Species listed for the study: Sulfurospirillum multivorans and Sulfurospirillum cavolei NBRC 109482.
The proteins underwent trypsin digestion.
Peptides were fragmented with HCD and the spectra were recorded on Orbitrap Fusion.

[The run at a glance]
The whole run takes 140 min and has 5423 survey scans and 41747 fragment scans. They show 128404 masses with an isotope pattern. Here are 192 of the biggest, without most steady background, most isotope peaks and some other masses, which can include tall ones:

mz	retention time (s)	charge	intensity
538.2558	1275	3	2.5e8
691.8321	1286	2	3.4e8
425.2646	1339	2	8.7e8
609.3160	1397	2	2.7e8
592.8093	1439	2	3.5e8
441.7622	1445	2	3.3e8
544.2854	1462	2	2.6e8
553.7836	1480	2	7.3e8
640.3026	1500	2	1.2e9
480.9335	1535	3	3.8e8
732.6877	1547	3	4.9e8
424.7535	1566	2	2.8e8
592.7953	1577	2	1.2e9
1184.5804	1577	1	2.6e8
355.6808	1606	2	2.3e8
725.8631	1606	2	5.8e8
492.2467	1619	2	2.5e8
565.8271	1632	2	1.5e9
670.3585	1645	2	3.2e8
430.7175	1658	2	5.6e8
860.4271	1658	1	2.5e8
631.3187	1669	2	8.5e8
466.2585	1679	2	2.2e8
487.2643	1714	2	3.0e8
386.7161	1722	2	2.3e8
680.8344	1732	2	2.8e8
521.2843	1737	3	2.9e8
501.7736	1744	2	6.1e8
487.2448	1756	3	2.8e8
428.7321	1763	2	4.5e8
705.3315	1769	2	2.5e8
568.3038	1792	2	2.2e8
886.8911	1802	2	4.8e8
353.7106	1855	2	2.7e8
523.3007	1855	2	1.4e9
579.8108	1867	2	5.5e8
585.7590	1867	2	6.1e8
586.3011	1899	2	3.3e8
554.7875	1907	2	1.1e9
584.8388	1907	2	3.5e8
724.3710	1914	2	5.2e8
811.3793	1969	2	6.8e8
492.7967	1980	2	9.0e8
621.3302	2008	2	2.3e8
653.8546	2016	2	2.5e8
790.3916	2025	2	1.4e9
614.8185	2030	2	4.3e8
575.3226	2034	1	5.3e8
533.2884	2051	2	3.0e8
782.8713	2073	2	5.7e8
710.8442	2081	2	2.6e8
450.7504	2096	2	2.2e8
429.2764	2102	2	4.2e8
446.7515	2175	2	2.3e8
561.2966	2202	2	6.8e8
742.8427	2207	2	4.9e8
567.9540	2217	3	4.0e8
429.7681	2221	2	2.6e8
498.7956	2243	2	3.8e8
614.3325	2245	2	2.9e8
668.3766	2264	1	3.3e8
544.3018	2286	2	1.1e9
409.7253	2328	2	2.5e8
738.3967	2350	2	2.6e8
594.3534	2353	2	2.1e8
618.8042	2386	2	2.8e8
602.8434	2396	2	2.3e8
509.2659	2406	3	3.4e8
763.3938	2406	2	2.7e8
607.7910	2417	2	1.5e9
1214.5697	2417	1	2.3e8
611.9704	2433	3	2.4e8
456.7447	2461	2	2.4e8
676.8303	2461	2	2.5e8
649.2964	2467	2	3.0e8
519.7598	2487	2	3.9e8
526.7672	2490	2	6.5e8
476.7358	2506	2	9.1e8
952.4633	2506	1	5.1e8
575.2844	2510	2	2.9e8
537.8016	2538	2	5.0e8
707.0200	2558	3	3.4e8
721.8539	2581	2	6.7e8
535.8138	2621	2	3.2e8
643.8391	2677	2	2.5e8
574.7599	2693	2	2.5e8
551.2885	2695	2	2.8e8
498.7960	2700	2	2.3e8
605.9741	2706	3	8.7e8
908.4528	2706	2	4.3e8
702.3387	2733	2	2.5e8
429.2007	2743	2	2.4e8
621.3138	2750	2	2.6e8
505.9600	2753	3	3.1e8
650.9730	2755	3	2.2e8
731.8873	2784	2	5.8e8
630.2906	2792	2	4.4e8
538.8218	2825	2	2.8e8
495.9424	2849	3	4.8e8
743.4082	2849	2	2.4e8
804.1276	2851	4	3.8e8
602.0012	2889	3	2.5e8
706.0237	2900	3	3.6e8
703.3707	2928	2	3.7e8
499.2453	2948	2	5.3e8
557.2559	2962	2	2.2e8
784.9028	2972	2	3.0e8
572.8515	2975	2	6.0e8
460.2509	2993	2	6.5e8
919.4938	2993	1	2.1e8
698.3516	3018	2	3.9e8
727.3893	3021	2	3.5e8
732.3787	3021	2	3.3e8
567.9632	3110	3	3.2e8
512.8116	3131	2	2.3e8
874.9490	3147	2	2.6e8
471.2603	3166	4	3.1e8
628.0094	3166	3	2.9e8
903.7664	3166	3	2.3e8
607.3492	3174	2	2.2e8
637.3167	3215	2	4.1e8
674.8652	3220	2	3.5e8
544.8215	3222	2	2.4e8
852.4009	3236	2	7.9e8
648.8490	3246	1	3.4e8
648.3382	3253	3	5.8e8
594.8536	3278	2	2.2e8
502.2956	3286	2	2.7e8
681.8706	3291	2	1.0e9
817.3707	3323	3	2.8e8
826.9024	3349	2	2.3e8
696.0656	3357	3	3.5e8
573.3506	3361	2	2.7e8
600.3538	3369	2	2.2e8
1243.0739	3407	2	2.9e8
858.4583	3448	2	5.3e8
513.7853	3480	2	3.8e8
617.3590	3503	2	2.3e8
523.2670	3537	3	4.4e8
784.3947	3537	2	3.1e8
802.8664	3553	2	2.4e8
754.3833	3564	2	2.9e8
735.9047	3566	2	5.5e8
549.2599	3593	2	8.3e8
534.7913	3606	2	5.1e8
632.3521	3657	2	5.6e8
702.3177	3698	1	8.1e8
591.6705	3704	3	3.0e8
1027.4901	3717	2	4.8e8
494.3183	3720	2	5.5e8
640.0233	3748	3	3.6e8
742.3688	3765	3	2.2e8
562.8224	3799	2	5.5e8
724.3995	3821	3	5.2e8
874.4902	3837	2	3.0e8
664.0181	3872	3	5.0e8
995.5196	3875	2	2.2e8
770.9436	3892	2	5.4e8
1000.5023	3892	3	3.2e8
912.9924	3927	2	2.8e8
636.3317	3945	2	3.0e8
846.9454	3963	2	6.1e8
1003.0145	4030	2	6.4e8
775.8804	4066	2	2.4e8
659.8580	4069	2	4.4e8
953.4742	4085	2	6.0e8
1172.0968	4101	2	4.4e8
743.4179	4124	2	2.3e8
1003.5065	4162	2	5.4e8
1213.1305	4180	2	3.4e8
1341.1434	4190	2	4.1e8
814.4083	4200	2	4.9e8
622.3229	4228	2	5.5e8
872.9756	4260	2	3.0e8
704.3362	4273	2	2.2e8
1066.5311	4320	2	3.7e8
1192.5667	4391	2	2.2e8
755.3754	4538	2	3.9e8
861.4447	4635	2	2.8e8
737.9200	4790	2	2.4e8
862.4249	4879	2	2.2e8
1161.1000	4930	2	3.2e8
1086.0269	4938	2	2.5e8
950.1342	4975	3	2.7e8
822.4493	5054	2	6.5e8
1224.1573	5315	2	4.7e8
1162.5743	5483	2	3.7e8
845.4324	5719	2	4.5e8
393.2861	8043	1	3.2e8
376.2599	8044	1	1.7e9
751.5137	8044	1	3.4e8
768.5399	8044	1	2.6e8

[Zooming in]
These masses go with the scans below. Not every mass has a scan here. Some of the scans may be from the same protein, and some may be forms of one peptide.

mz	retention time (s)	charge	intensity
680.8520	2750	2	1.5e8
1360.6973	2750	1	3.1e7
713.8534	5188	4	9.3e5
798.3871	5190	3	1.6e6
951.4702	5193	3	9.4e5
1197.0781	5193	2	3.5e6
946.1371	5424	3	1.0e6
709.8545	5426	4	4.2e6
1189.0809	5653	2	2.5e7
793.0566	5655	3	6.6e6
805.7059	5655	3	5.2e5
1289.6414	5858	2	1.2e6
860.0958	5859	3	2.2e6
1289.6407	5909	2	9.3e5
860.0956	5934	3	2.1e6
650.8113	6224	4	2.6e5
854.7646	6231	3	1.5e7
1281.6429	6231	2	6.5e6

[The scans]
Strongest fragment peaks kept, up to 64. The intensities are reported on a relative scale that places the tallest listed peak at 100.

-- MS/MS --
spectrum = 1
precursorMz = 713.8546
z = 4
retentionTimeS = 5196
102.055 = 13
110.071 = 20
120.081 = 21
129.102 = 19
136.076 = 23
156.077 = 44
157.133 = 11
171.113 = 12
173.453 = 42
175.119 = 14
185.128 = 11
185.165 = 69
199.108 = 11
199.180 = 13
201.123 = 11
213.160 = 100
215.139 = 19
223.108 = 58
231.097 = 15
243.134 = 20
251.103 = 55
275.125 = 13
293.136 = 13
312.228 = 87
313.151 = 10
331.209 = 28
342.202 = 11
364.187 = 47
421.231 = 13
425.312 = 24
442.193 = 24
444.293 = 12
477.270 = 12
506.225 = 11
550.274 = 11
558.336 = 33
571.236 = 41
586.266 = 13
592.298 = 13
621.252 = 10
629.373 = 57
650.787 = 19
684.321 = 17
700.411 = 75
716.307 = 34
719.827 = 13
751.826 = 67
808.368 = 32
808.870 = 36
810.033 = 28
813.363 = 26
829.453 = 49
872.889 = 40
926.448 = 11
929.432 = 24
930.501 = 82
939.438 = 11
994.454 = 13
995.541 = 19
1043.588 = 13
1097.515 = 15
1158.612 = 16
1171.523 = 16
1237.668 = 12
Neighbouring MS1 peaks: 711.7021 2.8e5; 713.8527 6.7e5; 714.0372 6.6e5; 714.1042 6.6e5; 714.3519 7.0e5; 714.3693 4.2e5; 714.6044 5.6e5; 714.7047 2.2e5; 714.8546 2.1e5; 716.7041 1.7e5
Interpreted peaks: y1+ +H = 156.077; y2+ +H = 293.136; y3+ +K = 421.231; y4+ +E = 550.274; y7+ +EM[Oxidation]I = 939.438; y9+ +TM = 1171.523; y9++ = 586.266; y10++ +E = 650.787; y11++ +M = 716.307; y12++ +A = 751.826; y13++ +I = 808.368; y14++ +E = 872.889; y15++ +L = 929.432; y20+++ = 810.033; b2+ +VL = 213.160; b3+ +V = 312.228; b4+ +I = 425.312; b9+ = 995.541; b11+ +LE = 1237.668; y2-H2O+ = 275.125; y12-CH4SO++ = 719.827; a2+ = 185.165; internal-PTN = 313.151; internal-PTNE = 442.193; internal-PTNEE = 571.236; internal-PTNEEL = 684.321; Imm-E = 102.055; Imm-H = 110.071; y13++ M+1 = 808.870
Candidate: VLVIPTNEELEIAMETMEM[Oxidation]IEKHH
Confidence: 85%
Lower-ranked matches: VLVIPTNEELEIAMETM[Oxidation]EMIEKHH [15%]
Source protein: Acetate kinase (ackA, A0AA86ALM5)
Probably co-isolated: SYLIDLNYDITEAANIGVR (3+), giving y1+ = 175.119; b2+ = 251.103; y3+ = 331.209; b3+ = 364.187; y4+ = 444.293; b4+ = 477.270; y5+ = 558.336; b5+ = 592.298; y6+ = 629.373; y7+ = 700.411; y8+ = 829.453; y9+ = 930.501; y10+ = 1043.588; b9+ = 1097.515; y11+ = 1158.612

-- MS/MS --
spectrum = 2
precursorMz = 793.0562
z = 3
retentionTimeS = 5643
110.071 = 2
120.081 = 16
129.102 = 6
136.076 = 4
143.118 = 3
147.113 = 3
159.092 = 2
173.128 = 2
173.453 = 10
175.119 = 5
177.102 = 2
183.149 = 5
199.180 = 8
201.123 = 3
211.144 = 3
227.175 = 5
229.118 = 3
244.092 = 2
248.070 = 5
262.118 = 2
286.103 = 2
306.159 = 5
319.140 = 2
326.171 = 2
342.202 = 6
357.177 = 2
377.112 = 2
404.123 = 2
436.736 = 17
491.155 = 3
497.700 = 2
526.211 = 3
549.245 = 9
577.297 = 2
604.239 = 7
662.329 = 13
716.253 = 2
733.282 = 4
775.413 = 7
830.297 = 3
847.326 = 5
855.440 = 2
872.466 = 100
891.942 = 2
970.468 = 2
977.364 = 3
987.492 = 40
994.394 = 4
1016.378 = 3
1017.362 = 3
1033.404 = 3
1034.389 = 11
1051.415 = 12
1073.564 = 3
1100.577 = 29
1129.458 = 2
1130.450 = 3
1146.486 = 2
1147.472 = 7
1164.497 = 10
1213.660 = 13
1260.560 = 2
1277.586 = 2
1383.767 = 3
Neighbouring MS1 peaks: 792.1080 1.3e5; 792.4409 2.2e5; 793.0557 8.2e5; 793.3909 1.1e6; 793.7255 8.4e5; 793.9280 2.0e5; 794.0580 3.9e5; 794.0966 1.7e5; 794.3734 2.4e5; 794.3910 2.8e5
Interpreted peaks: y1+ +R = 175.119; y2+ +M = 306.159; y4+ +NE = 549.245; y5+ +L = 662.329; y6+ +L = 775.413; y7+ +P = 872.466; y7++ = 436.736; y8+ +D = 987.492; y9+ +I = 1100.577; y10+ +I = 1213.660; y12+ +GI = 1383.767; b2+ +SC[Carbamidomethyl] = 248.070; b3+ +E = 377.112; b4+ +N = 491.155; b5+ +L = 604.239; b6+ +E = 733.282; b7+ +N = 847.326; b8+ +F = 994.394; b9+ +G = 1051.415; b10+ +I = 1164.497; b11+ +I = 1277.586; y7-NH3+ = 855.440; y8-NH3+ = 970.468; b6-NH3+ = 716.253; b7-NH3+ = 830.297; b8-NH3+ = 977.364; b9-H2O+ = 1033.404; b9-NH3+ = 1034.389; b10-H2O+ = 1146.486; b10-NH3+ = 1147.472; b11-NH3+ = 1260.560; internal-PL-CO = 183.149; internal-II-CO = 199.180; internal-ID-CO = 201.123; internal-PL = 211.144; internal-II = 227.175; internal-ID = 229.118; internal-EN = 244.092; internal-NF = 262.118; internal-NFG = 319.140; internal-IDP = 326.171; internal-IID = 342.202; internal-ENL = 357.177; internal-C[Carbamidomethyl]EN = 404.123; Imm-F = 120.081
Candidate: SC[Carbamidomethyl]ENLENFGIIIDPLLNEMR
Confidence: 99%
Lower-ranked matches: nothing close
Source protein: Acetate kinase (ackA, A0AA86ALM5)

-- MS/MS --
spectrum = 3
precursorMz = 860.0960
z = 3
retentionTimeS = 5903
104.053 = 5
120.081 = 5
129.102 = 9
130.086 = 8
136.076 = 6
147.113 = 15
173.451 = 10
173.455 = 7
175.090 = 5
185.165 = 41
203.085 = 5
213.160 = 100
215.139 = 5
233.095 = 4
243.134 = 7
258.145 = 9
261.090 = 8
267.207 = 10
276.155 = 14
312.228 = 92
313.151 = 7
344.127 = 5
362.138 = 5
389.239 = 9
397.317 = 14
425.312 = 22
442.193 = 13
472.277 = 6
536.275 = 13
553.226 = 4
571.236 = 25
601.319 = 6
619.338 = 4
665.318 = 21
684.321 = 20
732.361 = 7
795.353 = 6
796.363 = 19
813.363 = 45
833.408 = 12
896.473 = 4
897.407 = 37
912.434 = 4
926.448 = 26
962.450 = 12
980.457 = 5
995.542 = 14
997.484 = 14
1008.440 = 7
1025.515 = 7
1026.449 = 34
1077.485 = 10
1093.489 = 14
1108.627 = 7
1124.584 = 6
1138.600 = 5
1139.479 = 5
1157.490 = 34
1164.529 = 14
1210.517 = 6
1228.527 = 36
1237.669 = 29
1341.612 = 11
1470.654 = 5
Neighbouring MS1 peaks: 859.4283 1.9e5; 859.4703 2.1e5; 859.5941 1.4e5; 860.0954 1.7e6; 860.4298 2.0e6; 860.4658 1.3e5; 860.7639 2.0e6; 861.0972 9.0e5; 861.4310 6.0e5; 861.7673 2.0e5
Against scan 1, this peptide measures about 274.12 Da lighter. The peaks in common include that scan's b2+, b3+, b4+, b9+ and b11+. Moved by the same mass: that scan's y3+ to 147.113 (y1+ here), y4+ to 276.155 (y2+ here), y7+ to 665.318 (y5+ here), y9+ to 897.407 (y7+ here).
Interpreted peaks: y1+ +K = 147.113; y2+ +E = 276.155; y3+ +I = 389.239; y4+ +M[Oxidation] = 536.275; y5+ +E = 665.318; y6+ +M = 796.363; y7+ +T = 897.407; y8+ +E = 1026.449; y9+ +M = 1157.490; y10+ +A = 1228.527; y11+ +I = 1341.612; y12+ +E = 1470.654; y18++ = 1077.485; b2+ +VL = 213.160; b3+ +V = 312.228; b4+ +I = 425.312; b9+ = 995.542; b10+ +L = 1108.627; b11+ +E = 1237.669; y1-H2O+ = 129.102; y1-NH3+ = 130.086; y2-H2O+ = 258.145; y4-CH4SO+ = 472.277; y5-CH4SO+ = 601.319; y6-CH4SO+ = 732.361; y7-CH4SO+ = 833.408; y8-CH4SO+ = 962.450; y8-H2O+ = 1008.440; y9-CH4SO+ = 1093.489; y9-H2O+ = 1139.479; y10-CH4SO+ = 1164.529; y10-H2O+ = 1210.517; a2+ = 185.165; a4+ = 397.317; internal-AM-CO = 175.090; internal-AM = 203.085; internal-EL-CO = 215.139; internal-TM = 233.095; internal-EL = 243.134; internal-ME = 261.090; internal-PTN = 313.151; internal-MET-H2O = 344.127; internal-MET = 362.138; internal-PTNE = 442.193; internal-PTNEE = 571.236; internal-PTNEEL = 684.321; Imm-M = 104.053
Candidate: VLVIPTNEELEIAMETMEM[Oxidation]IEK
Confidence: 99%
Lower-ranked matches: nothing close
Source protein: Acetate kinase (ackA, A0AA86ALM5)

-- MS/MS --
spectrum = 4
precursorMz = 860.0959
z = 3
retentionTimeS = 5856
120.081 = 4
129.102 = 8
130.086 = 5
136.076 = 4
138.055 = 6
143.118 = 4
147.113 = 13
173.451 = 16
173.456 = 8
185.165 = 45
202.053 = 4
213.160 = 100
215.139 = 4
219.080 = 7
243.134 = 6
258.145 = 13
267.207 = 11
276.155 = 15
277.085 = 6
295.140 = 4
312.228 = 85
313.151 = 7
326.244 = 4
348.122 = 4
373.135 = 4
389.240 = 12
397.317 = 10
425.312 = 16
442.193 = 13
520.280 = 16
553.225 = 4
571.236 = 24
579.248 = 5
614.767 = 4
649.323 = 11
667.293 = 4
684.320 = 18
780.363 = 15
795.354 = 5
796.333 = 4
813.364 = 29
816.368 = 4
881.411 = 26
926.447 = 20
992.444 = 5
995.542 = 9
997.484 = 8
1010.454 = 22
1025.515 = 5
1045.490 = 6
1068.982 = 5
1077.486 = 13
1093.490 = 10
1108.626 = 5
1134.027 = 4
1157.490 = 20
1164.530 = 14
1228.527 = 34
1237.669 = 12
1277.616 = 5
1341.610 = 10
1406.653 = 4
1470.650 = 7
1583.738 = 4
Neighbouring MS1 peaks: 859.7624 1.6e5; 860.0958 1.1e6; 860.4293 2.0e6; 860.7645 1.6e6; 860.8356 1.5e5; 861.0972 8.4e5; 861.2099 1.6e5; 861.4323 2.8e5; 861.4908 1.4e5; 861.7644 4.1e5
Same precursor as scan 3. A modification may sit on another residue here, which would move the fragments between the two sites. Recurring here: that scan's y1+, y2+, y3+, y9+, y10+, y11+, y12+ and y18++.
Interpreted peaks: y1+ +K = 147.113; y2+ +E = 276.155; y3+ +I = 389.240; y4+ +M = 520.280; y5+ +E = 649.323; y6+ +M = 780.363; y7+ +T = 881.411; y8+ +E = 1010.454; y9+ +M[Oxidation] = 1157.490; y9++ = 579.248; y10+ +A = 1228.527; y10++ = 614.767; y11+ +I = 1341.610; y12+ +E = 1470.650; y13+ +L = 1583.738; y18++ = 1077.486; y19++ +I = 1134.027; b2+ +VL = 213.160; b3+ +V = 312.228; b4+ +I = 425.312; b9+ = 995.542; b10+ +L = 1108.626; b11+ +E = 1237.669; y1-H2O+ = 129.102; y1-NH3+ = 130.086; y2-H2O+ = 258.145; y8-H2O+ = 992.444; y9-CH4SO+ = 1093.490; y10-CH4SO+ = 1164.530; y11-CH4SO+ = 1277.616; y12-CH4SO+ = 1406.653; y18-CH4SO++ = 1045.490; y18-NH3++ = 1068.982; a2+ = 185.165; a4+ = 397.317; internal-EL-CO = 215.139; internal-AM[Oxidation] = 219.080; internal-EL = 243.134; internal-M[Oxidation]E = 277.085; internal-PTN-H2O = 295.140; internal-PTN = 313.151; internal-LVI = 326.244; internal-AM[Oxidation]E = 348.122; internal-NEE = 373.135; internal-PTNE = 442.193; internal-PTNEE = 571.236; internal-PTNEEL = 684.320
Candidate: VLVIPTNEELEIAM[Oxidation]ETMEMIEK
Confidence: 99%
Lower-ranked matches: nothing close
Source protein: Acetate kinase (ackA, A0AA86ALM5)

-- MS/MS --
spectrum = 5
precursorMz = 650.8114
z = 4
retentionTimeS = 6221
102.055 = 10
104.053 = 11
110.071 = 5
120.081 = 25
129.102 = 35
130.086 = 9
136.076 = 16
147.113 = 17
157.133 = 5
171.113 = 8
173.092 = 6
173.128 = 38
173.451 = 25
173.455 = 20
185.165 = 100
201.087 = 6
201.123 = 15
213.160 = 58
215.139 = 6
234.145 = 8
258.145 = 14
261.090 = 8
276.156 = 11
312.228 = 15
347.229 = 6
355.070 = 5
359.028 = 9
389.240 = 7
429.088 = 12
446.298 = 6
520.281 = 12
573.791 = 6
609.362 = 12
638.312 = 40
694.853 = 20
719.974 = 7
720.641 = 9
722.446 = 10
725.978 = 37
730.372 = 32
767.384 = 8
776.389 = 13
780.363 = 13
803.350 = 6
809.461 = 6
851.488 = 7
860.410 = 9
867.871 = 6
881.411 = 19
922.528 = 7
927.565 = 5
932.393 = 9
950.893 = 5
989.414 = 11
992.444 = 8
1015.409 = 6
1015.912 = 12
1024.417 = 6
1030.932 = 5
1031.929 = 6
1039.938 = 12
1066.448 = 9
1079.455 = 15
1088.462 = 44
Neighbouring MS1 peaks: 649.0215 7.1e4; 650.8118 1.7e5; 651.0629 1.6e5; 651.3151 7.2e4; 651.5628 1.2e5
Against scan 3, this peptide measures about 21.95 Da heavier. The peaks in common include scan 3's b2+, b3+, y1+, y2+ and y3+. Moved by the same mass, divided by the ion's charge: that scan's y18++ to 1088.462.
Interpreted peaks: y1+ +K = 147.113; y2+ +E = 276.156; y3+ +I = 389.240; y4+ +M = 520.281; y6+ +ME = 780.363; y7+ +T = 881.411; y13++ = 803.350; y14++ +E = 867.871; y15++ +E = 932.393; y16++ +N = 989.414; y17++ +T = 1039.938; y18++ +P = 1088.462; b2+ +VL = 213.160; b3+ +V = 312.228; y1-H2O+ = 129.102; y1-NH3+ = 130.086; y2-H2O+ = 258.145; y8-H2O+ = 992.444; y17-H2O++ = 1030.932; y18-H2O++ = 1079.455; a2+ = 185.165; internal-ME = 261.090; Imm-E = 102.055; Imm-M = 104.053
Candidate: VLVIPTNEELEIAMETMEMIEK and a calcium ion in place of two protons (+37.947 Da), position not fixed by the fragments
Confidence: 90%
Lower-ranked matches: nothing close
Source protein: Acetate kinase (ackA, A0AA86ALM5)

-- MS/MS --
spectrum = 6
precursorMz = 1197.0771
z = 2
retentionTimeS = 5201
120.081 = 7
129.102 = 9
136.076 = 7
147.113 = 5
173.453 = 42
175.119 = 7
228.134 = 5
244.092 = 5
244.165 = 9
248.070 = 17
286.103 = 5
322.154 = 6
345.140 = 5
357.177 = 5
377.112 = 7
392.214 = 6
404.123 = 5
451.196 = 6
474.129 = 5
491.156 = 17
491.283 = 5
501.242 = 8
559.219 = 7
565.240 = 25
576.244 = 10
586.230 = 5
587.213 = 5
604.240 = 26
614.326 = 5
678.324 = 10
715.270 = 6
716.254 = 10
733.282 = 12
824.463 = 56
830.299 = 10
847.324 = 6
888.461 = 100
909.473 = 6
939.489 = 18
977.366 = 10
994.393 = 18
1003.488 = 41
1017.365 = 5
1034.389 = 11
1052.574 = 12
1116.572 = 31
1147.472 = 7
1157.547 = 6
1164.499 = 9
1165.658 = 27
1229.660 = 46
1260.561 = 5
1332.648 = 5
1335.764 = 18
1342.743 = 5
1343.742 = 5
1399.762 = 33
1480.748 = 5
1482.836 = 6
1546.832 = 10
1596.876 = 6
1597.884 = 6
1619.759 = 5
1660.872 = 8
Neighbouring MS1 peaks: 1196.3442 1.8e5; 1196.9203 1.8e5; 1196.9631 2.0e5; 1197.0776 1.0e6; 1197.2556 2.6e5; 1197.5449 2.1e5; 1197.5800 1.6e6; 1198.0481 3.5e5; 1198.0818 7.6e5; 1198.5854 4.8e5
Compared with scan 2, the neutral mass is about 15.99 Da heavier. Recurring here: that scan's b3+, b4+, b5+, b6+, b7+, b8+, b10+ and y1+. Moved by the same mass: scan 2's y2+ to 322.154, y4+ to 565.240, y5+ to 678.324, y7+ to 888.461, y8+ to 1003.488.
Interpreted peaks: y1+ +R = 175.119; y2+ +M[Oxidation] = 322.154; y3+ +E = 451.196; y4+ +N = 565.240; y5+ +L = 678.324; y7+ +PL = 888.461; y8+ +D = 1003.488; y9+ +I = 1116.572; y10+ +I = 1229.660; y11+ +I = 1342.743; y12+ +G = 1399.762; y13+ +F = 1546.832; y14+ +N = 1660.872; b2+ +SC[Carbamidomethyl] = 248.070; b3+ +E = 377.112; b4+ +N = 491.156; b5+ +L = 604.240; b6+ +E = 733.282; b7+ +N = 847.324; b8+ +F = 994.393; b10+ +GI = 1164.499; y4-CH4SO+ = 501.242; y5-CH4SO+ = 614.326; y7-CH4SO+ = 824.463; y8-CH4SO+ = 939.489; y9-CH4SO+ = 1052.574; y10-CH4SO+ = 1165.658; y12-CH4SO+ = 1335.764; y13-CH4SO+ = 1482.836; y14-CH4SO+ = 1596.876; b4-NH3+ = 474.129; b5-H2O+ = 586.230; b5-NH3+ = 587.213; b6-H2O+ = 715.270; b6-NH3+ = 716.254; b7-NH3+ = 830.299; b8-NH3+ = 977.366; b9-NH3+ = 1034.389; b10-NH3+ = 1147.472; b11-NH3+ = 1260.561; a5+ = 576.244; internal-NL = 228.134; internal-EN = 244.092; internal-ENL = 357.177; internal-C[Carbamidomethyl]EN = 404.123; Imm-F = 120.081; y11+ M+1 = 1343.742; y14-CH4SO+ M+1 = 1597.884
Candidate: SC[Carbamidomethyl]ENLENFGIIIDPLLNEM[Oxidation]R
Confidence: 99%
Lower-ranked matches: nothing close
Source protein: Acetate kinase (ackA, A0AA86ALM5)

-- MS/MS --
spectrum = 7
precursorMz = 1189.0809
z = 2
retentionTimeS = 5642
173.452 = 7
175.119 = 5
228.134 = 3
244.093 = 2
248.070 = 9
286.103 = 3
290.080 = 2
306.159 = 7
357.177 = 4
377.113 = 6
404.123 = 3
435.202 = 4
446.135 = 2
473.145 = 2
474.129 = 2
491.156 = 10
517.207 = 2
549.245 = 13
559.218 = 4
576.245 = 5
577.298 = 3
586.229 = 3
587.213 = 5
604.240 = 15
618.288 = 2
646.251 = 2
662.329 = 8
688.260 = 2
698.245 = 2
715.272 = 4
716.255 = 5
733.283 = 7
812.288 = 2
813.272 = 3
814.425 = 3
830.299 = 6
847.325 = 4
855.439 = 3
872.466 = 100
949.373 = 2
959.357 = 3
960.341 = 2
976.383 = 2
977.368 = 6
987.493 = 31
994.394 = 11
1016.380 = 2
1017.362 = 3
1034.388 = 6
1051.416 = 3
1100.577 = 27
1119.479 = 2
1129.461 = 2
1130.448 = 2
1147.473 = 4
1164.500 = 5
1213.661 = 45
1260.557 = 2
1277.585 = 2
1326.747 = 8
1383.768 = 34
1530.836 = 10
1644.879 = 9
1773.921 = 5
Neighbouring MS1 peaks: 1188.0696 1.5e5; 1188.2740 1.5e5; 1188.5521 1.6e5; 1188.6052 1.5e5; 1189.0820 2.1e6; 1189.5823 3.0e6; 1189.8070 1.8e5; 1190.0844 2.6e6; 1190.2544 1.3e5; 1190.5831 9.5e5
Same neutral mass as scan 2, in a different charge state and at about the same time. Recurring here: that scan's y2+, y4+, y5+, y7+, y8+, y9+, y10+ and y12+.
Interpreted peaks: y1+ +R = 175.119; y2+ +M = 306.159; y3+ +E = 435.202; y4+ +N = 549.245; y5+ +L = 662.329; y7+ +PL = 872.466; y8+ +D = 987.493; y9+ +I = 1100.577; y10+ +I = 1213.661; y11+ +I = 1326.747; y12+ +G = 1383.768; y13+ +F = 1530.836; y14+ +N = 1644.879; y15+ +E = 1773.921; b2+ +SC[Carbamidomethyl] = 248.070; b3+ +E = 377.113; b4+ +N = 491.156; b5+ +L = 604.240; b6+ +E = 733.283; b7+ +N = 847.325; b8+ +F = 994.394; b9+ +G = 1051.416; b10+ +I = 1164.500; b11+ +I = 1277.585; y7-NH3+ = 855.439; y14-NH3++ = 814.425; b4-H2O+ = 473.145; b4-NH3+ = 474.129; b5-H2O+ = 586.229; b5-NH3+ = 587.213; b6-H2O+ = 715.272; b6-NH3+ = 716.255; b7-NH3+ = 830.299; b8-H2O+ = 976.383; b8-NH3+ = 977.368; b9-NH3+ = 1034.388; b10-NH3+ = 1147.473; b11-NH3+ = 1260.557; a5+ = 576.245; internal-NL = 228.134; internal-EN = 244.093; internal-C[Carbamidomethyl]E = 290.080; internal-ENL = 357.177; internal-C[Carbamidomethyl]EN = 404.123; internal-C[Carbamidomethyl]ENL = 517.207
Candidate: SC[Carbamidomethyl]ENLENFGIIIDPLLNEMR
Confidence: 99%
Lower-ranked matches: nothing close
Source protein: Acetate kinase (ackA, A0AA86ALM5)

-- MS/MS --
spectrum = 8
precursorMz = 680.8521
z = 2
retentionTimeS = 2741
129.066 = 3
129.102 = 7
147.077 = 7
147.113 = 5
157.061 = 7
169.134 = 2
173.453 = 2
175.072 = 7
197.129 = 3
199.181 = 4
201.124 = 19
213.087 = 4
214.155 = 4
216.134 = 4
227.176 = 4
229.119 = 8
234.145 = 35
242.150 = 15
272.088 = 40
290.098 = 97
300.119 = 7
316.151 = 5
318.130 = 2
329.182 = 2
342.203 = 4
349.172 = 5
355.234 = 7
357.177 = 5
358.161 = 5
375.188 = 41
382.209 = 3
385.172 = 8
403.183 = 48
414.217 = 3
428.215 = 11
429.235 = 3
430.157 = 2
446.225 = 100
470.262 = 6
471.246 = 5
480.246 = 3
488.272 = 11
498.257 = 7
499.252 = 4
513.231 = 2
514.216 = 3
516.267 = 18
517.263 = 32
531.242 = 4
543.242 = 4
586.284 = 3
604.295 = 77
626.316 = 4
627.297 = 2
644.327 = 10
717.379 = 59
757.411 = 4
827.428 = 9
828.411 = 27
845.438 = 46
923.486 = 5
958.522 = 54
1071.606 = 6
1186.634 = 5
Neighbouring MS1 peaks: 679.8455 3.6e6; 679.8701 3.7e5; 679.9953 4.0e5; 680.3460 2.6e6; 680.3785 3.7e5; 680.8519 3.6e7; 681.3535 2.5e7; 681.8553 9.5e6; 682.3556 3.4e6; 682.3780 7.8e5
Interpreted peaks: y1+ +K = 147.113; y2+ +S = 234.145; y3+ +D = 349.172; y4+ +P = 446.225; y5+ +A = 517.263; y6+ +S = 604.295; y7+ +I = 717.379; y8+ +Q = 845.438; y9+ +L = 958.522; y10+ +I = 1071.606; y11+ +D = 1186.634; b2+ +SS = 175.072; b3+ +D = 290.098; b4+ +I = 403.183; b5+ +L = 516.267; b6+ +Q = 644.327; b7+ +I = 757.411; y1-H2O+ = 129.102; y2-H2O+ = 216.134; y4-H2O+ = 428.215; y5-H2O+ = 499.252; y6-H2O+ = 586.284; y8-NH3+ = 828.411; y8-H2O++ = 414.217; b2-H2O+ = 157.061; b3-H2O+ = 272.088; b4-H2O+ = 385.172; b5-H2O+ = 498.257; b6-H2O+ = 626.316; b6-NH3+ = 627.297; a2+ = 147.077; a4+ = 375.188; a5+ = 488.272; internal-IL-CO = 199.181; internal-IS = 201.124; internal-PD = 213.087; internal-LQ-CO = 214.155; internal-IL = 227.176; internal-DI = 229.119; internal-LQ = 242.150; internal-PDS = 300.119; internal-SDI = 316.151; internal-QIS = 329.182; internal-DIL = 342.203; internal-ILQ = 355.234; internal-SDIL = 429.235; internal-DILQ = 470.262
Candidate: SSDILQISAPDSK
Confidence: 99%
Lower-ranked matches: nothing close
Source protein: Acetate kinase (ackA, A0AA86ALM5)

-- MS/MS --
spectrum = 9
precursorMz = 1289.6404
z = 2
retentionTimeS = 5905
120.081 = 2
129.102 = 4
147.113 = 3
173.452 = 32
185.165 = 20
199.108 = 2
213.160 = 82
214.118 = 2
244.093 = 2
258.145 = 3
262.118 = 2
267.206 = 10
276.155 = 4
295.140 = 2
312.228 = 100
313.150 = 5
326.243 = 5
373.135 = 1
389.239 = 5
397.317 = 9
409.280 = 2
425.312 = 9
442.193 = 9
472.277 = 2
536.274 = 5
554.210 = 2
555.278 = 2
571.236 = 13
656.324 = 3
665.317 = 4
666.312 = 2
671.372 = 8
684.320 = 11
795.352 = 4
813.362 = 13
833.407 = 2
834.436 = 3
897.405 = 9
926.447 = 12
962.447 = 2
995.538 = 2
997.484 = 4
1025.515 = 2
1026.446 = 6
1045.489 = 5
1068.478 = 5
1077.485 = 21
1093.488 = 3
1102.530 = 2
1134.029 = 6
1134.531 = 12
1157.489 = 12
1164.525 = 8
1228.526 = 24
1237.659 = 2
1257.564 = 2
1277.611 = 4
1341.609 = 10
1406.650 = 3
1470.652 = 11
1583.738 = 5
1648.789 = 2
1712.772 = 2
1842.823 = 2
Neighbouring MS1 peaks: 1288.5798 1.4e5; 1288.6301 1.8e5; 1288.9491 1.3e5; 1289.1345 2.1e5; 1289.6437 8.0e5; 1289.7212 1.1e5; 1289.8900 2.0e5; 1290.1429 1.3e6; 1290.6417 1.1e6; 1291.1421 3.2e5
The same neutral mass as scan 3, at another charge and at about the same time. Shared peaks include scan 3's y5+, y7+, y8+, y9+, y10+, y11+, y12+ and y18++.
Interpreted peaks: y1+ +K = 147.113; y2+ +E = 276.155; y3+ +I = 389.239; y4+ +M[Oxidation] = 536.274; y5+ +E = 665.317; y7+ +TM = 897.405; y8+ +E = 1026.446; y9+ +M = 1157.489; y10+ +A = 1228.526; y11+ +I = 1341.609; y12+ +E = 1470.652; y13+ +L = 1583.738; y14+ +E = 1712.772; y18++ = 1077.485; y19++ +I = 1134.029; b2+ +VL = 213.160; b3+ +V = 312.228; b4+ +I = 425.312; b9+ = 995.538; b11+ +LE = 1237.659; y1-H2O+ = 129.102; y2-H2O+ = 258.145; y4-CH4SO+ = 472.277; y7-CH4SO+ = 833.407; y8-CH4SO+ = 962.447; y9-CH4SO+ = 1093.488; y10-CH4SO+ = 1164.525; y11-CH4SO+ = 1277.611; y12-CH4SO+ = 1406.650; y14-CH4SO+ = 1648.789; y18-CH4SO++ = 1045.489; y18-H2O++ = 1068.478; a2+ = 185.165; a4+ = 397.317; internal-PT = 199.108; internal-NE = 244.093; internal-PTN-H2O = 295.140; internal-PTN = 313.150; internal-LVI = 326.243; internal-NEE = 373.135; internal-PTNE = 442.193; internal-PTNEE = 571.236; internal-PTNEEL = 684.320; y19++ M+1 = 1134.531
Candidate: VLVIPTNEELEIAMETMEM[Oxidation]IEK
Confidence: 99%
Lower-ranked matches: nothing close
Source protein: Acetate kinase (ackA, A0AA86ALM5)

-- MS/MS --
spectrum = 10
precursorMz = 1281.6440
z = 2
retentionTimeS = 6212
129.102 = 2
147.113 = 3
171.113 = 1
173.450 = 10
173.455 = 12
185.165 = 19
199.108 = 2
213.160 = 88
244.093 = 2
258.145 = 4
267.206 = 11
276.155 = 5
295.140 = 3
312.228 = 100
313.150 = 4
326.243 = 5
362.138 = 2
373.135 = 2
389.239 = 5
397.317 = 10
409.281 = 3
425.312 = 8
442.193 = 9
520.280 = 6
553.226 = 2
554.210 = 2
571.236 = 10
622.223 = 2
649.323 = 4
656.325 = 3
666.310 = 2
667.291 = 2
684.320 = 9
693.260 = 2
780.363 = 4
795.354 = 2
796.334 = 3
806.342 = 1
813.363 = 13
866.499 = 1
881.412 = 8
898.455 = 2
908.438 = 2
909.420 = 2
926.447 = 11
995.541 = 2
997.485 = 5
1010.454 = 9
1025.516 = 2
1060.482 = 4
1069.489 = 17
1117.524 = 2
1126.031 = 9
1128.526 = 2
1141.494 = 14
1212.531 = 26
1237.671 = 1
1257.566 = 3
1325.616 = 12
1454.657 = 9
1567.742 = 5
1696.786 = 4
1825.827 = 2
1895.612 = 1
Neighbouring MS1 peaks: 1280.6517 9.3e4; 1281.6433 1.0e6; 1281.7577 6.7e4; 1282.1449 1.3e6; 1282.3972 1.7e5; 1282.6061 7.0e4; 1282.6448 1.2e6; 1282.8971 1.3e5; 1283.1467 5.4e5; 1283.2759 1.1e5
Relative to scan 4, the neutral mass is about 15.99 Da lighter. Recurring here: that scan's y1+, y2+, y3+, y4+, y5+, y6+, y7+ and y8+. Shifted by that mass: that scan's y9+ to 1141.494, y10+ to 1212.531, y11+ to 1325.616, y12+ to 1454.657, y13+ to 1567.742.
Interpreted peaks: y1+ +K = 147.113; y2+ +E = 276.155; y3+ +I = 389.239; y4+ +M = 520.280; y5+ +E = 649.323; y6+ +M = 780.363; y7+ +T = 881.412; y8+ +E = 1010.454; y9+ +M = 1141.494; y10+ +A = 1212.531; y11+ +I = 1325.616; y12+ +E = 1454.657; y13+ +L = 1567.742; y14+ +E = 1696.786; y15+ +E = 1825.827; y18++ +PTN = 1069.489; y19++ +I = 1126.031; b2+ +VL = 213.160; b3+ +V = 312.228; b4+ +I = 425.312; b8+ = 866.499; b9+ +E = 995.541; b11+ +LE = 1237.671; y1-H2O+ = 129.102; y2-H2O+ = 258.145; y18-H2O++ = 1060.482; y19-NH3++ = 1117.524; a2+ = 185.165; a4+ = 397.317; internal-PT-CO = 171.113; internal-PT = 199.108; internal-NE = 244.093; internal-PTN-H2O = 295.140; internal-PTN = 313.150; internal-LVI = 326.243; internal-MET = 362.138; internal-NEE = 373.135; internal-PTNE = 442.193; internal-PTNEE = 571.236; internal-PTNEEL = 684.320
Candidate: VLVIPTNEELEIAMETMEMIEK
Confidence: 99%
Lower-ranked matches: nothing close
Source protein: Acetate kinase (ackA, A0AA86ALM5)

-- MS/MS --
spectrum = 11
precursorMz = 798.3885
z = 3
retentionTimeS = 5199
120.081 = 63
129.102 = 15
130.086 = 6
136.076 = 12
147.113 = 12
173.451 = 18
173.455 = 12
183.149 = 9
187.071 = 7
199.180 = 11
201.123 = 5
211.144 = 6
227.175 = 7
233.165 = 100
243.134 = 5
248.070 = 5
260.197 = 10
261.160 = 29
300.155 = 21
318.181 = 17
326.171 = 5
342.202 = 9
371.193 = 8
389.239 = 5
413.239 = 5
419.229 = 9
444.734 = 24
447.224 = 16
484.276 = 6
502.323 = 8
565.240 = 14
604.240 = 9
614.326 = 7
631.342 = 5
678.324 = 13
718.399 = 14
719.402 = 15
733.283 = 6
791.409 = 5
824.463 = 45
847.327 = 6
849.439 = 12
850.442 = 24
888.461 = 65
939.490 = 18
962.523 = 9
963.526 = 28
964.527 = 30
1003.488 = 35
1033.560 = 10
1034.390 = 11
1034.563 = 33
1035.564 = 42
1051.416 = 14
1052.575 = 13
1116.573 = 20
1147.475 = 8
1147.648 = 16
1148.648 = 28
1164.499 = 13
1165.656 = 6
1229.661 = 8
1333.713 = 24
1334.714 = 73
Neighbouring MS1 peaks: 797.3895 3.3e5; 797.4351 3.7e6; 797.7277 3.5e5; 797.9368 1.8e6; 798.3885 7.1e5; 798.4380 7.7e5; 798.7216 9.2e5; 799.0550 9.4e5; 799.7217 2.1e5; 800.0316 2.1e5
The same neutral mass as scan 6, at another charge and at about the same time. The peaks in common include that scan's b7+, b10+, y4+, y5+, y7+, y8+, y9+ and y10+.
Interpreted peaks: y4+ = 565.240; y5+ +L = 678.324; y6+ +L = 791.409; y7+ +P = 888.461; y7++ = 444.734; y8+ +D = 1003.488; y9+ +I = 1116.573; y10+ +I = 1229.661; b2+ +SC[Carbamidomethyl] = 248.070; b5+ +ENL = 604.240; b6+ +E = 733.283; b7+ +N = 847.327; b9+ +FG = 1051.416; b10+ +I = 1164.499; y5-CH4SO+ = 614.326; y7-CH4SO+ = 824.463; y8-CH4SO+ = 939.490; y9-CH4SO+ = 1052.575; y10-CH4SO+ = 1165.656; b9-NH3+ = 1034.390; b10-NH3+ = 1147.475; internal-IDP = 326.171; internal-IID = 342.202; Imm-F = 120.081
Candidate: SC[Carbamidomethyl]ENLENFGIIIDPLLNEM[Oxidation]R
Confidence: 99%
Lower-ranked matches: nothing close
Source protein: Acetate kinase (ackA, A0AA86ALM5)
Probably co-isolated: FIGELALMSELELK (2+), giving y1+ = 147.113; y2+ = 260.197; b2+ = 261.160; b3+ = 318.181; y3+ = 389.239; b4+ = 447.224; y4+ = 502.323; b6+ = 631.342; y6+ = 718.399; y7+ = 849.439; y8+ = 962.523; y9+ = 1033.560

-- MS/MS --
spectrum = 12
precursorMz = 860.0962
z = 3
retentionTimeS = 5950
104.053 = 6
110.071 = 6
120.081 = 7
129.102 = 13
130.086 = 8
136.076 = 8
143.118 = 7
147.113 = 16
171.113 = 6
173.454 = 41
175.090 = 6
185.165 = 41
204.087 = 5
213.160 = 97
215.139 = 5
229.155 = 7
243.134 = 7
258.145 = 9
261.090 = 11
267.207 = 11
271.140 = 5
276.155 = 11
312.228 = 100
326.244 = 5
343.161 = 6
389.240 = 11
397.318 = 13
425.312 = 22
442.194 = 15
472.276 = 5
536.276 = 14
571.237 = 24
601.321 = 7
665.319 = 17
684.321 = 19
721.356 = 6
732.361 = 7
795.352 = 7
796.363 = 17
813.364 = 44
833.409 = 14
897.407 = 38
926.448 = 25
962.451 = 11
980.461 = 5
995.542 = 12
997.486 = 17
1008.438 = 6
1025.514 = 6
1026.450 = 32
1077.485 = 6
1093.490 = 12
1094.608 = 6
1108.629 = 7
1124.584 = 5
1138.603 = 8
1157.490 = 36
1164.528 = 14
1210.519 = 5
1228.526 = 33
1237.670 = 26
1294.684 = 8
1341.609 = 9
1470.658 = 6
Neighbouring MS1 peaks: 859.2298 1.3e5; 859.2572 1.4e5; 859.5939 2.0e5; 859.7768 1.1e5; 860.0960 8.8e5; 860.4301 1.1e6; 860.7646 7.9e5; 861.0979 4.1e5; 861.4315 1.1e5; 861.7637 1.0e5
The same neutral mass as scan 9, in a different charge state. The peaks in common include scan 9's y5+, y7+, y8+, y9+, y10+, y11+, y12+ and y18++.
Interpreted peaks: y1+ +K = 147.113; y2+ +E = 276.155; y3+ +I = 389.240; y4+ +M[Oxidation] = 536.276; y5+ +E = 665.319; y6+ +M = 796.363; y7+ +T = 897.407; y8+ +E = 1026.450; y9+ +M = 1157.490; y10+ +A = 1228.526; y11+ +I = 1341.609; y12+ +E = 1470.658; y18++ = 1077.485; b2+ +VL = 213.160; b3+ +V = 312.228; b4+ +I = 425.312; b9+ = 995.542; b10+ +L = 1108.629; b11+ +E = 1237.670; y1-H2O+ = 129.102; y1-NH3+ = 130.086; y2-H2O+ = 258.145; y4-CH4SO+ = 472.276; y5-CH4SO+ = 601.321; y6-CH4SO+ = 732.361; y7-CH4SO+ = 833.409; y8-CH4SO+ = 962.451; y8-H2O+ = 1008.438; y9-CH4SO+ = 1093.490; y10-CH4SO+ = 1164.528; y10-H2O+ = 1210.519; a2+ = 185.165; a4+ = 397.318; internal-EL-CO = 215.139; internal-EL = 243.134; internal-ME = 261.090; internal-LVI = 326.244; internal-PTNE = 442.194; internal-PTNEE = 571.237; internal-PTNEEL = 684.321; Imm-M = 104.053
Candidate: VLVIPTNEELEIAMETMEM[Oxidation]IEK
Confidence: 99%
Lower-ranked matches: nothing close
Source protein: Acetate kinase (ackA, A0AA86ALM5)

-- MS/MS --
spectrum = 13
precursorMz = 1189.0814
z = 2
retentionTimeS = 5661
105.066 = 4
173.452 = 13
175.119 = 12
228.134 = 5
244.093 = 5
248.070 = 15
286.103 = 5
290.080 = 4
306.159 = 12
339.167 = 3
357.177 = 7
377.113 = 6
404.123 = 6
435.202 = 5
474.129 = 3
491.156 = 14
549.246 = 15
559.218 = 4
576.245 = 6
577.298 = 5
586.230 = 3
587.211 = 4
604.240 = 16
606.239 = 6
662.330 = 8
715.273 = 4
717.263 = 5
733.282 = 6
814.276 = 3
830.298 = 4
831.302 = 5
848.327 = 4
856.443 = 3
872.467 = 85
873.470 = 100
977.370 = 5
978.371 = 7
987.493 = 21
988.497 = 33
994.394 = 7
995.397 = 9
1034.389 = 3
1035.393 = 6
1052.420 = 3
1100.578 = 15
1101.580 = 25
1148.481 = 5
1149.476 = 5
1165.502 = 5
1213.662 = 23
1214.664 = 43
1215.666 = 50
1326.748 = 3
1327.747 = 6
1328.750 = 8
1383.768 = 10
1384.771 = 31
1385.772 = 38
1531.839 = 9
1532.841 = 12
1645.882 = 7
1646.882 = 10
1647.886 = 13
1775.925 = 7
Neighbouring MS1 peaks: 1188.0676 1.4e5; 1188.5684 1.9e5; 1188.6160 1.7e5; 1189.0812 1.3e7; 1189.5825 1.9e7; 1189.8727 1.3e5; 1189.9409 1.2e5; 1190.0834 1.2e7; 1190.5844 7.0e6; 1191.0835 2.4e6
The same precursor as scan 7 and at about the same time. Shared peaks include scan 7's y4+, y5+, y7+, y8+, y9+, y10+, y11+ and y12+.
Interpreted peaks: y1+ +R = 175.119; y2+ +M = 306.159; y3+ +E = 435.202; y4+ +N = 549.246; y5+ +L = 662.330; y7+ +PL = 872.467; y8+ +D = 987.493; y9+ +I = 1100.578; y10+ +I = 1213.662; y11+ +I = 1326.748; y12+ +G = 1383.768; b2+ +SC[Carbamidomethyl] = 248.070; b3+ +E = 377.113; b4+ +N = 491.156; b5+ +L = 604.240; b6+ +E = 733.282; b8+ +NF = 994.394; b4-NH3+ = 474.129; b5-H2O+ = 586.230; b5-NH3+ = 587.211; b6-H2O+ = 715.273; b7-NH3+ = 830.298; b8-NH3+ = 977.370; b9-NH3+ = 1034.389; a5+ = 576.245; internal-ENL-H2O = 339.167; internal-ENL = 357.177; internal-C[Carbamidomethyl]EN = 404.123
Candidate: SC[Carbamidomethyl]ENLENFGIIIDPLLNEMR
Confidence: 99%
Lower-ranked matches: nothing close
Source protein: Acetate kinase (ackA, A0AA86ALM5)

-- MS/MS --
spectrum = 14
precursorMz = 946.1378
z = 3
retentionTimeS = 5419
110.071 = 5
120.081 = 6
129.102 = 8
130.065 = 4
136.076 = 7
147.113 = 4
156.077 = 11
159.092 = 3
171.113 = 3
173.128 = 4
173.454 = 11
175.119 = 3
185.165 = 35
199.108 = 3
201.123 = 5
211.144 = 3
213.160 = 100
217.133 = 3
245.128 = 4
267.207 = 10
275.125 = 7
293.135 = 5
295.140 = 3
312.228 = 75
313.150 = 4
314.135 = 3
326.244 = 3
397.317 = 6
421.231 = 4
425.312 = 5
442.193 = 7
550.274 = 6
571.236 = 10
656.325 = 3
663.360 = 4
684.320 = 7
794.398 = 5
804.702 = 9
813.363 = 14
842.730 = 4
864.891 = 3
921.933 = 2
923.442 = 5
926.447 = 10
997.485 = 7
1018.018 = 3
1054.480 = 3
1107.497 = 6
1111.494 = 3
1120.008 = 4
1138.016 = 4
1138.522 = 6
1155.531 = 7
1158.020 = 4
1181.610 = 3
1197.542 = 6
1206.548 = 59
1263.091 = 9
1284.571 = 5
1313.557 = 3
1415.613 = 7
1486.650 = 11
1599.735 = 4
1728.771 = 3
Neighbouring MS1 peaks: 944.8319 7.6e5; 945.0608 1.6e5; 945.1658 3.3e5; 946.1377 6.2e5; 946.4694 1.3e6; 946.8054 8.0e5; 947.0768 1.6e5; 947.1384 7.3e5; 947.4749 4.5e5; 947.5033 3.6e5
Compared with scan 1, this peptide measures about 16.00 Da lighter. Recurring here: scan 1's b2+, b3+, b4+, y1+, y2+, y3+ and y4+. Moved by the same mass, divided by the ion's charge: scan 1's y7+ to 923.442, y9+ to 1155.531, y14++ to 864.891.
Interpreted peaks: y1+ +H = 156.077; y2+ +H = 293.135; y3+ +K = 421.231; y4+ +E = 550.274; y5+ +I = 663.360; y6+ +M = 794.398; y7+ +E = 923.442; y8+ +M = 1054.480; y9+ +T = 1155.531; y10+ +E = 1284.571; y11+ +M = 1415.613; y12+ +A = 1486.650; y13+ +I = 1599.735; y14+ +E = 1728.771; y14++ = 864.891; y18++ = 1107.497; y19++ +T = 1158.020; y20++ +P = 1206.548; y21++ +I = 1263.091; b2+ +VL = 213.160; b3+ +V = 312.228; b4+ +I = 425.312; y2-H2O+ = 275.125; y20-H2O++ = 1197.542; a2+ = 185.165; a4+ = 397.317; internal-PT-CO = 171.113; internal-PT = 199.108; internal-IP = 211.144; internal-PTN-H2O = 295.140; internal-PTN = 313.150; internal-LVI = 326.244; internal-PTNE = 442.193; internal-PTNEE = 571.236; internal-PTNEEL = 684.320; Imm-H = 110.071
Candidate: VLVIPTNEELEIAMETMEMIEKHH
Confidence: 99%
Lower-ranked matches: nothing close
Source protein: Acetate kinase (ackA, A0AA86ALM5)

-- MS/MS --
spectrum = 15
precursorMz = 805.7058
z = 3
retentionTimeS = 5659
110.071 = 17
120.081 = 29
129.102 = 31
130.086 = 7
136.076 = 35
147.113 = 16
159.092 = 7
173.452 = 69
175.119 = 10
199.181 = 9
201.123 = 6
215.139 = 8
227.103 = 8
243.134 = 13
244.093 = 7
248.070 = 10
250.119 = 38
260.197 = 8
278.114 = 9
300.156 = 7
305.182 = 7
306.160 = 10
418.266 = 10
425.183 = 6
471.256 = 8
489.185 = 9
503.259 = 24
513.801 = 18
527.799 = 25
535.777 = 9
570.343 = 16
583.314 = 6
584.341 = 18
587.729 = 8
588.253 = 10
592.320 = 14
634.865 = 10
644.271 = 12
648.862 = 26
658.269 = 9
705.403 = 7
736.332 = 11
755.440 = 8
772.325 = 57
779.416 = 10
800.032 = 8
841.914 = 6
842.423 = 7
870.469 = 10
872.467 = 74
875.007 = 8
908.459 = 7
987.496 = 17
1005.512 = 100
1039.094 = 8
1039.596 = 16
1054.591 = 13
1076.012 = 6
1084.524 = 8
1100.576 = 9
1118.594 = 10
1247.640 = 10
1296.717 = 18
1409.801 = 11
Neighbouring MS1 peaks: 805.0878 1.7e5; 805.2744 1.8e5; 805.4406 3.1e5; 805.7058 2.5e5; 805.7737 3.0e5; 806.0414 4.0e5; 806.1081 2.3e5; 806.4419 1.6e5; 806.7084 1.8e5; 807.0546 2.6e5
Interpreted peaks: y1+ +R = 175.119; y2+ +M = 306.160; y7+ = 872.467; y8+ +D = 987.496; y9+ +I = 1100.576; y18++ = 1084.524; b2+ +SC[Carbamidomethyl] = 248.070; y18-NH3++ = 1076.012; parent-NH3+++ = 800.032; Imm-F = 120.081
Candidate: SC[Carbamidomethyl]ENLENFGIIIDPLLNEMR + a calcium ion in place of two protons (+37.947 Da) (site open)
Confidence: 40%
Lower-ranked matches: something else [60%]
Source protein: Acetate kinase (ackA, A0AA86ALM5), if the peptide is right

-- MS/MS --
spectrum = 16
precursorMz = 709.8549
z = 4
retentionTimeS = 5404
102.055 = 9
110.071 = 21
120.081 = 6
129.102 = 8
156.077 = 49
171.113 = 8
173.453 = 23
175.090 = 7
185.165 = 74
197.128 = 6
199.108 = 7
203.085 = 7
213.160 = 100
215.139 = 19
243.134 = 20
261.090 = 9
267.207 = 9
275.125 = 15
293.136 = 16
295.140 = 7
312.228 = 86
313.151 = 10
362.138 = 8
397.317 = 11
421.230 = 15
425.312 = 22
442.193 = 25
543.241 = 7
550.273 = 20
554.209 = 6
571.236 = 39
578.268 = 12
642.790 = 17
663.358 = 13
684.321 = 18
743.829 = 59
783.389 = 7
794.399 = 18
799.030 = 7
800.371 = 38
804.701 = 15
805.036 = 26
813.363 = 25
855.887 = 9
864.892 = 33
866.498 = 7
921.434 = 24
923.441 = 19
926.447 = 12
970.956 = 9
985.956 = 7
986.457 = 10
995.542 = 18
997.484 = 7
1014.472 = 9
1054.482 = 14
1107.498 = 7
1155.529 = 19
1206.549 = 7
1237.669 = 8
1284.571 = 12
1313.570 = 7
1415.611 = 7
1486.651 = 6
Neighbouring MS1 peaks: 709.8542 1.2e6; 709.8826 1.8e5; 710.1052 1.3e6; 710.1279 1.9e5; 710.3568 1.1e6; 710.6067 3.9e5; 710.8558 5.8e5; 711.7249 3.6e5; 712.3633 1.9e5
Same neutral mass as scan 14, in a different charge state and at about the same time. The peaks in common include scan 14's y8+, y9+, y10+, y11+, y12+, y14++, y18++ and y20++.
Interpreted peaks: y1+ +H = 156.077; y2+ +H = 293.136; y3+ +K = 421.230; y4+ +E = 550.273; y5+ +I = 663.358; y6+ +M = 794.399; y7+ +E = 923.441; y8+ +M = 1054.482; y9+ +T = 1155.529; y9++ = 578.268; y10+ +E = 1284.571; y10++ = 642.790; y11+ +M = 1415.611; y12+ +A = 1486.651; y12++ = 743.829; y13++ +I = 800.371; y14++ +E = 864.892; y15++ +L = 921.434; y16++ +E = 985.956; y18++ +NE = 1107.498; y20++ +PT = 1206.549; y20+++ = 804.701; b2+ +VL = 213.160; b3+ +V = 312.228; b4+ +I = 425.312; b8+ = 866.498; b9+ +E = 995.542; b11+ +LE = 1237.669; y2-H2O+ = 275.125; y14-H2O++ = 855.887; a2+ = 185.165; a4+ = 397.317; internal-PT-CO = 171.113; internal-AM-CO = 175.090; internal-PT = 199.108; internal-AM = 203.085; internal-EL-CO = 215.139; internal-EL = 243.134; internal-ME = 261.090; internal-PTN-H2O = 295.140; internal-PTN = 313.151; internal-MET = 362.138; internal-PTNE = 442.193; internal-PTNEE = 571.236; internal-PTNEEL = 684.321; Imm-E = 102.055; Imm-H = 110.071; y20+++ M+1 = 805.036; y16++ M+1 = 986.457
Candidate: VLVIPTNEELEIAMETMEMIEKHH
Confidence: 99%
Lower-ranked matches: nothing close
Source protein: Acetate kinase (ackA, A0AA86ALM5)

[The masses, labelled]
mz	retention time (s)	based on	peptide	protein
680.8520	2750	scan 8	SSDILQISAPDSK	ackA
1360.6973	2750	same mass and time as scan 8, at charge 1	SSDILQISAPDSK	ackA
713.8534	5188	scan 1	VLVIPTNEELEIAMETMEM[Oxidation]IEKHH (site uncertain)	ackA
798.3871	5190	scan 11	SC[Carbamidomethyl]ENLENFGIIIDPLLNEM[Oxidation]R	ackA
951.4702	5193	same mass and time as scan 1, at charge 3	VLVIPTNEELEIAMETMEM[Oxidation]IEKHH (site uncertain)	ackA
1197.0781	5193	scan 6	SC[Carbamidomethyl]ENLENFGIIIDPLLNEM[Oxidation]R	ackA
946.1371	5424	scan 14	VLVIPTNEELEIAMETMEMIEKHH	ackA
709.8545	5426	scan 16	VLVIPTNEELEIAMETMEMIEKHH	ackA
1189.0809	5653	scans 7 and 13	SC[Carbamidomethyl]ENLENFGIIIDPLLNEMR	ackA
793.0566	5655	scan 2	SC[Carbamidomethyl]ENLENFGIIIDPLLNEMR	ackA
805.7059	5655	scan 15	SC[Carbamidomethyl]ENLENFGIIIDPLLNEMR + a calcium ion in place of two protons (+37.947 Da) (site open) (only a guess)	ackA, if the peptide is right
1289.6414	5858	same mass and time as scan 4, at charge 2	VLVIPTNEELEIAM[Oxidation]ETMEMIEK	ackA
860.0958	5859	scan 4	VLVIPTNEELEIAM[Oxidation]ETMEMIEK	ackA
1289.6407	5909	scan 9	VLVIPTNEELEIAMETMEM[Oxidation]IEK	ackA
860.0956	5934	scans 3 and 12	VLVIPTNEELEIAMETMEM[Oxidation]IEK	ackA
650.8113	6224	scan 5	VLVIPTNEELEIAMETMEMIEK with a calcium ion in place of two protons (+37.947 Da); the site is not settled	ackA
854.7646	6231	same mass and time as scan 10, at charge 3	VLVIPTNEELEIAMETMEMIEK	ackA
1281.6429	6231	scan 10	VLVIPTNEELEIAMETMEMIEK	ackA

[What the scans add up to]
- Scans 1, 2, 3, 4, 5, 6, 7, 8, 9, 10, 11, 12, 13, 14 and 16: 4 peptides of Acetate kinase (ackA, A0AA86ALM5). These scans cover residues 344-376 and 379-402 of its 402 residues. Scan 15 may belong here too.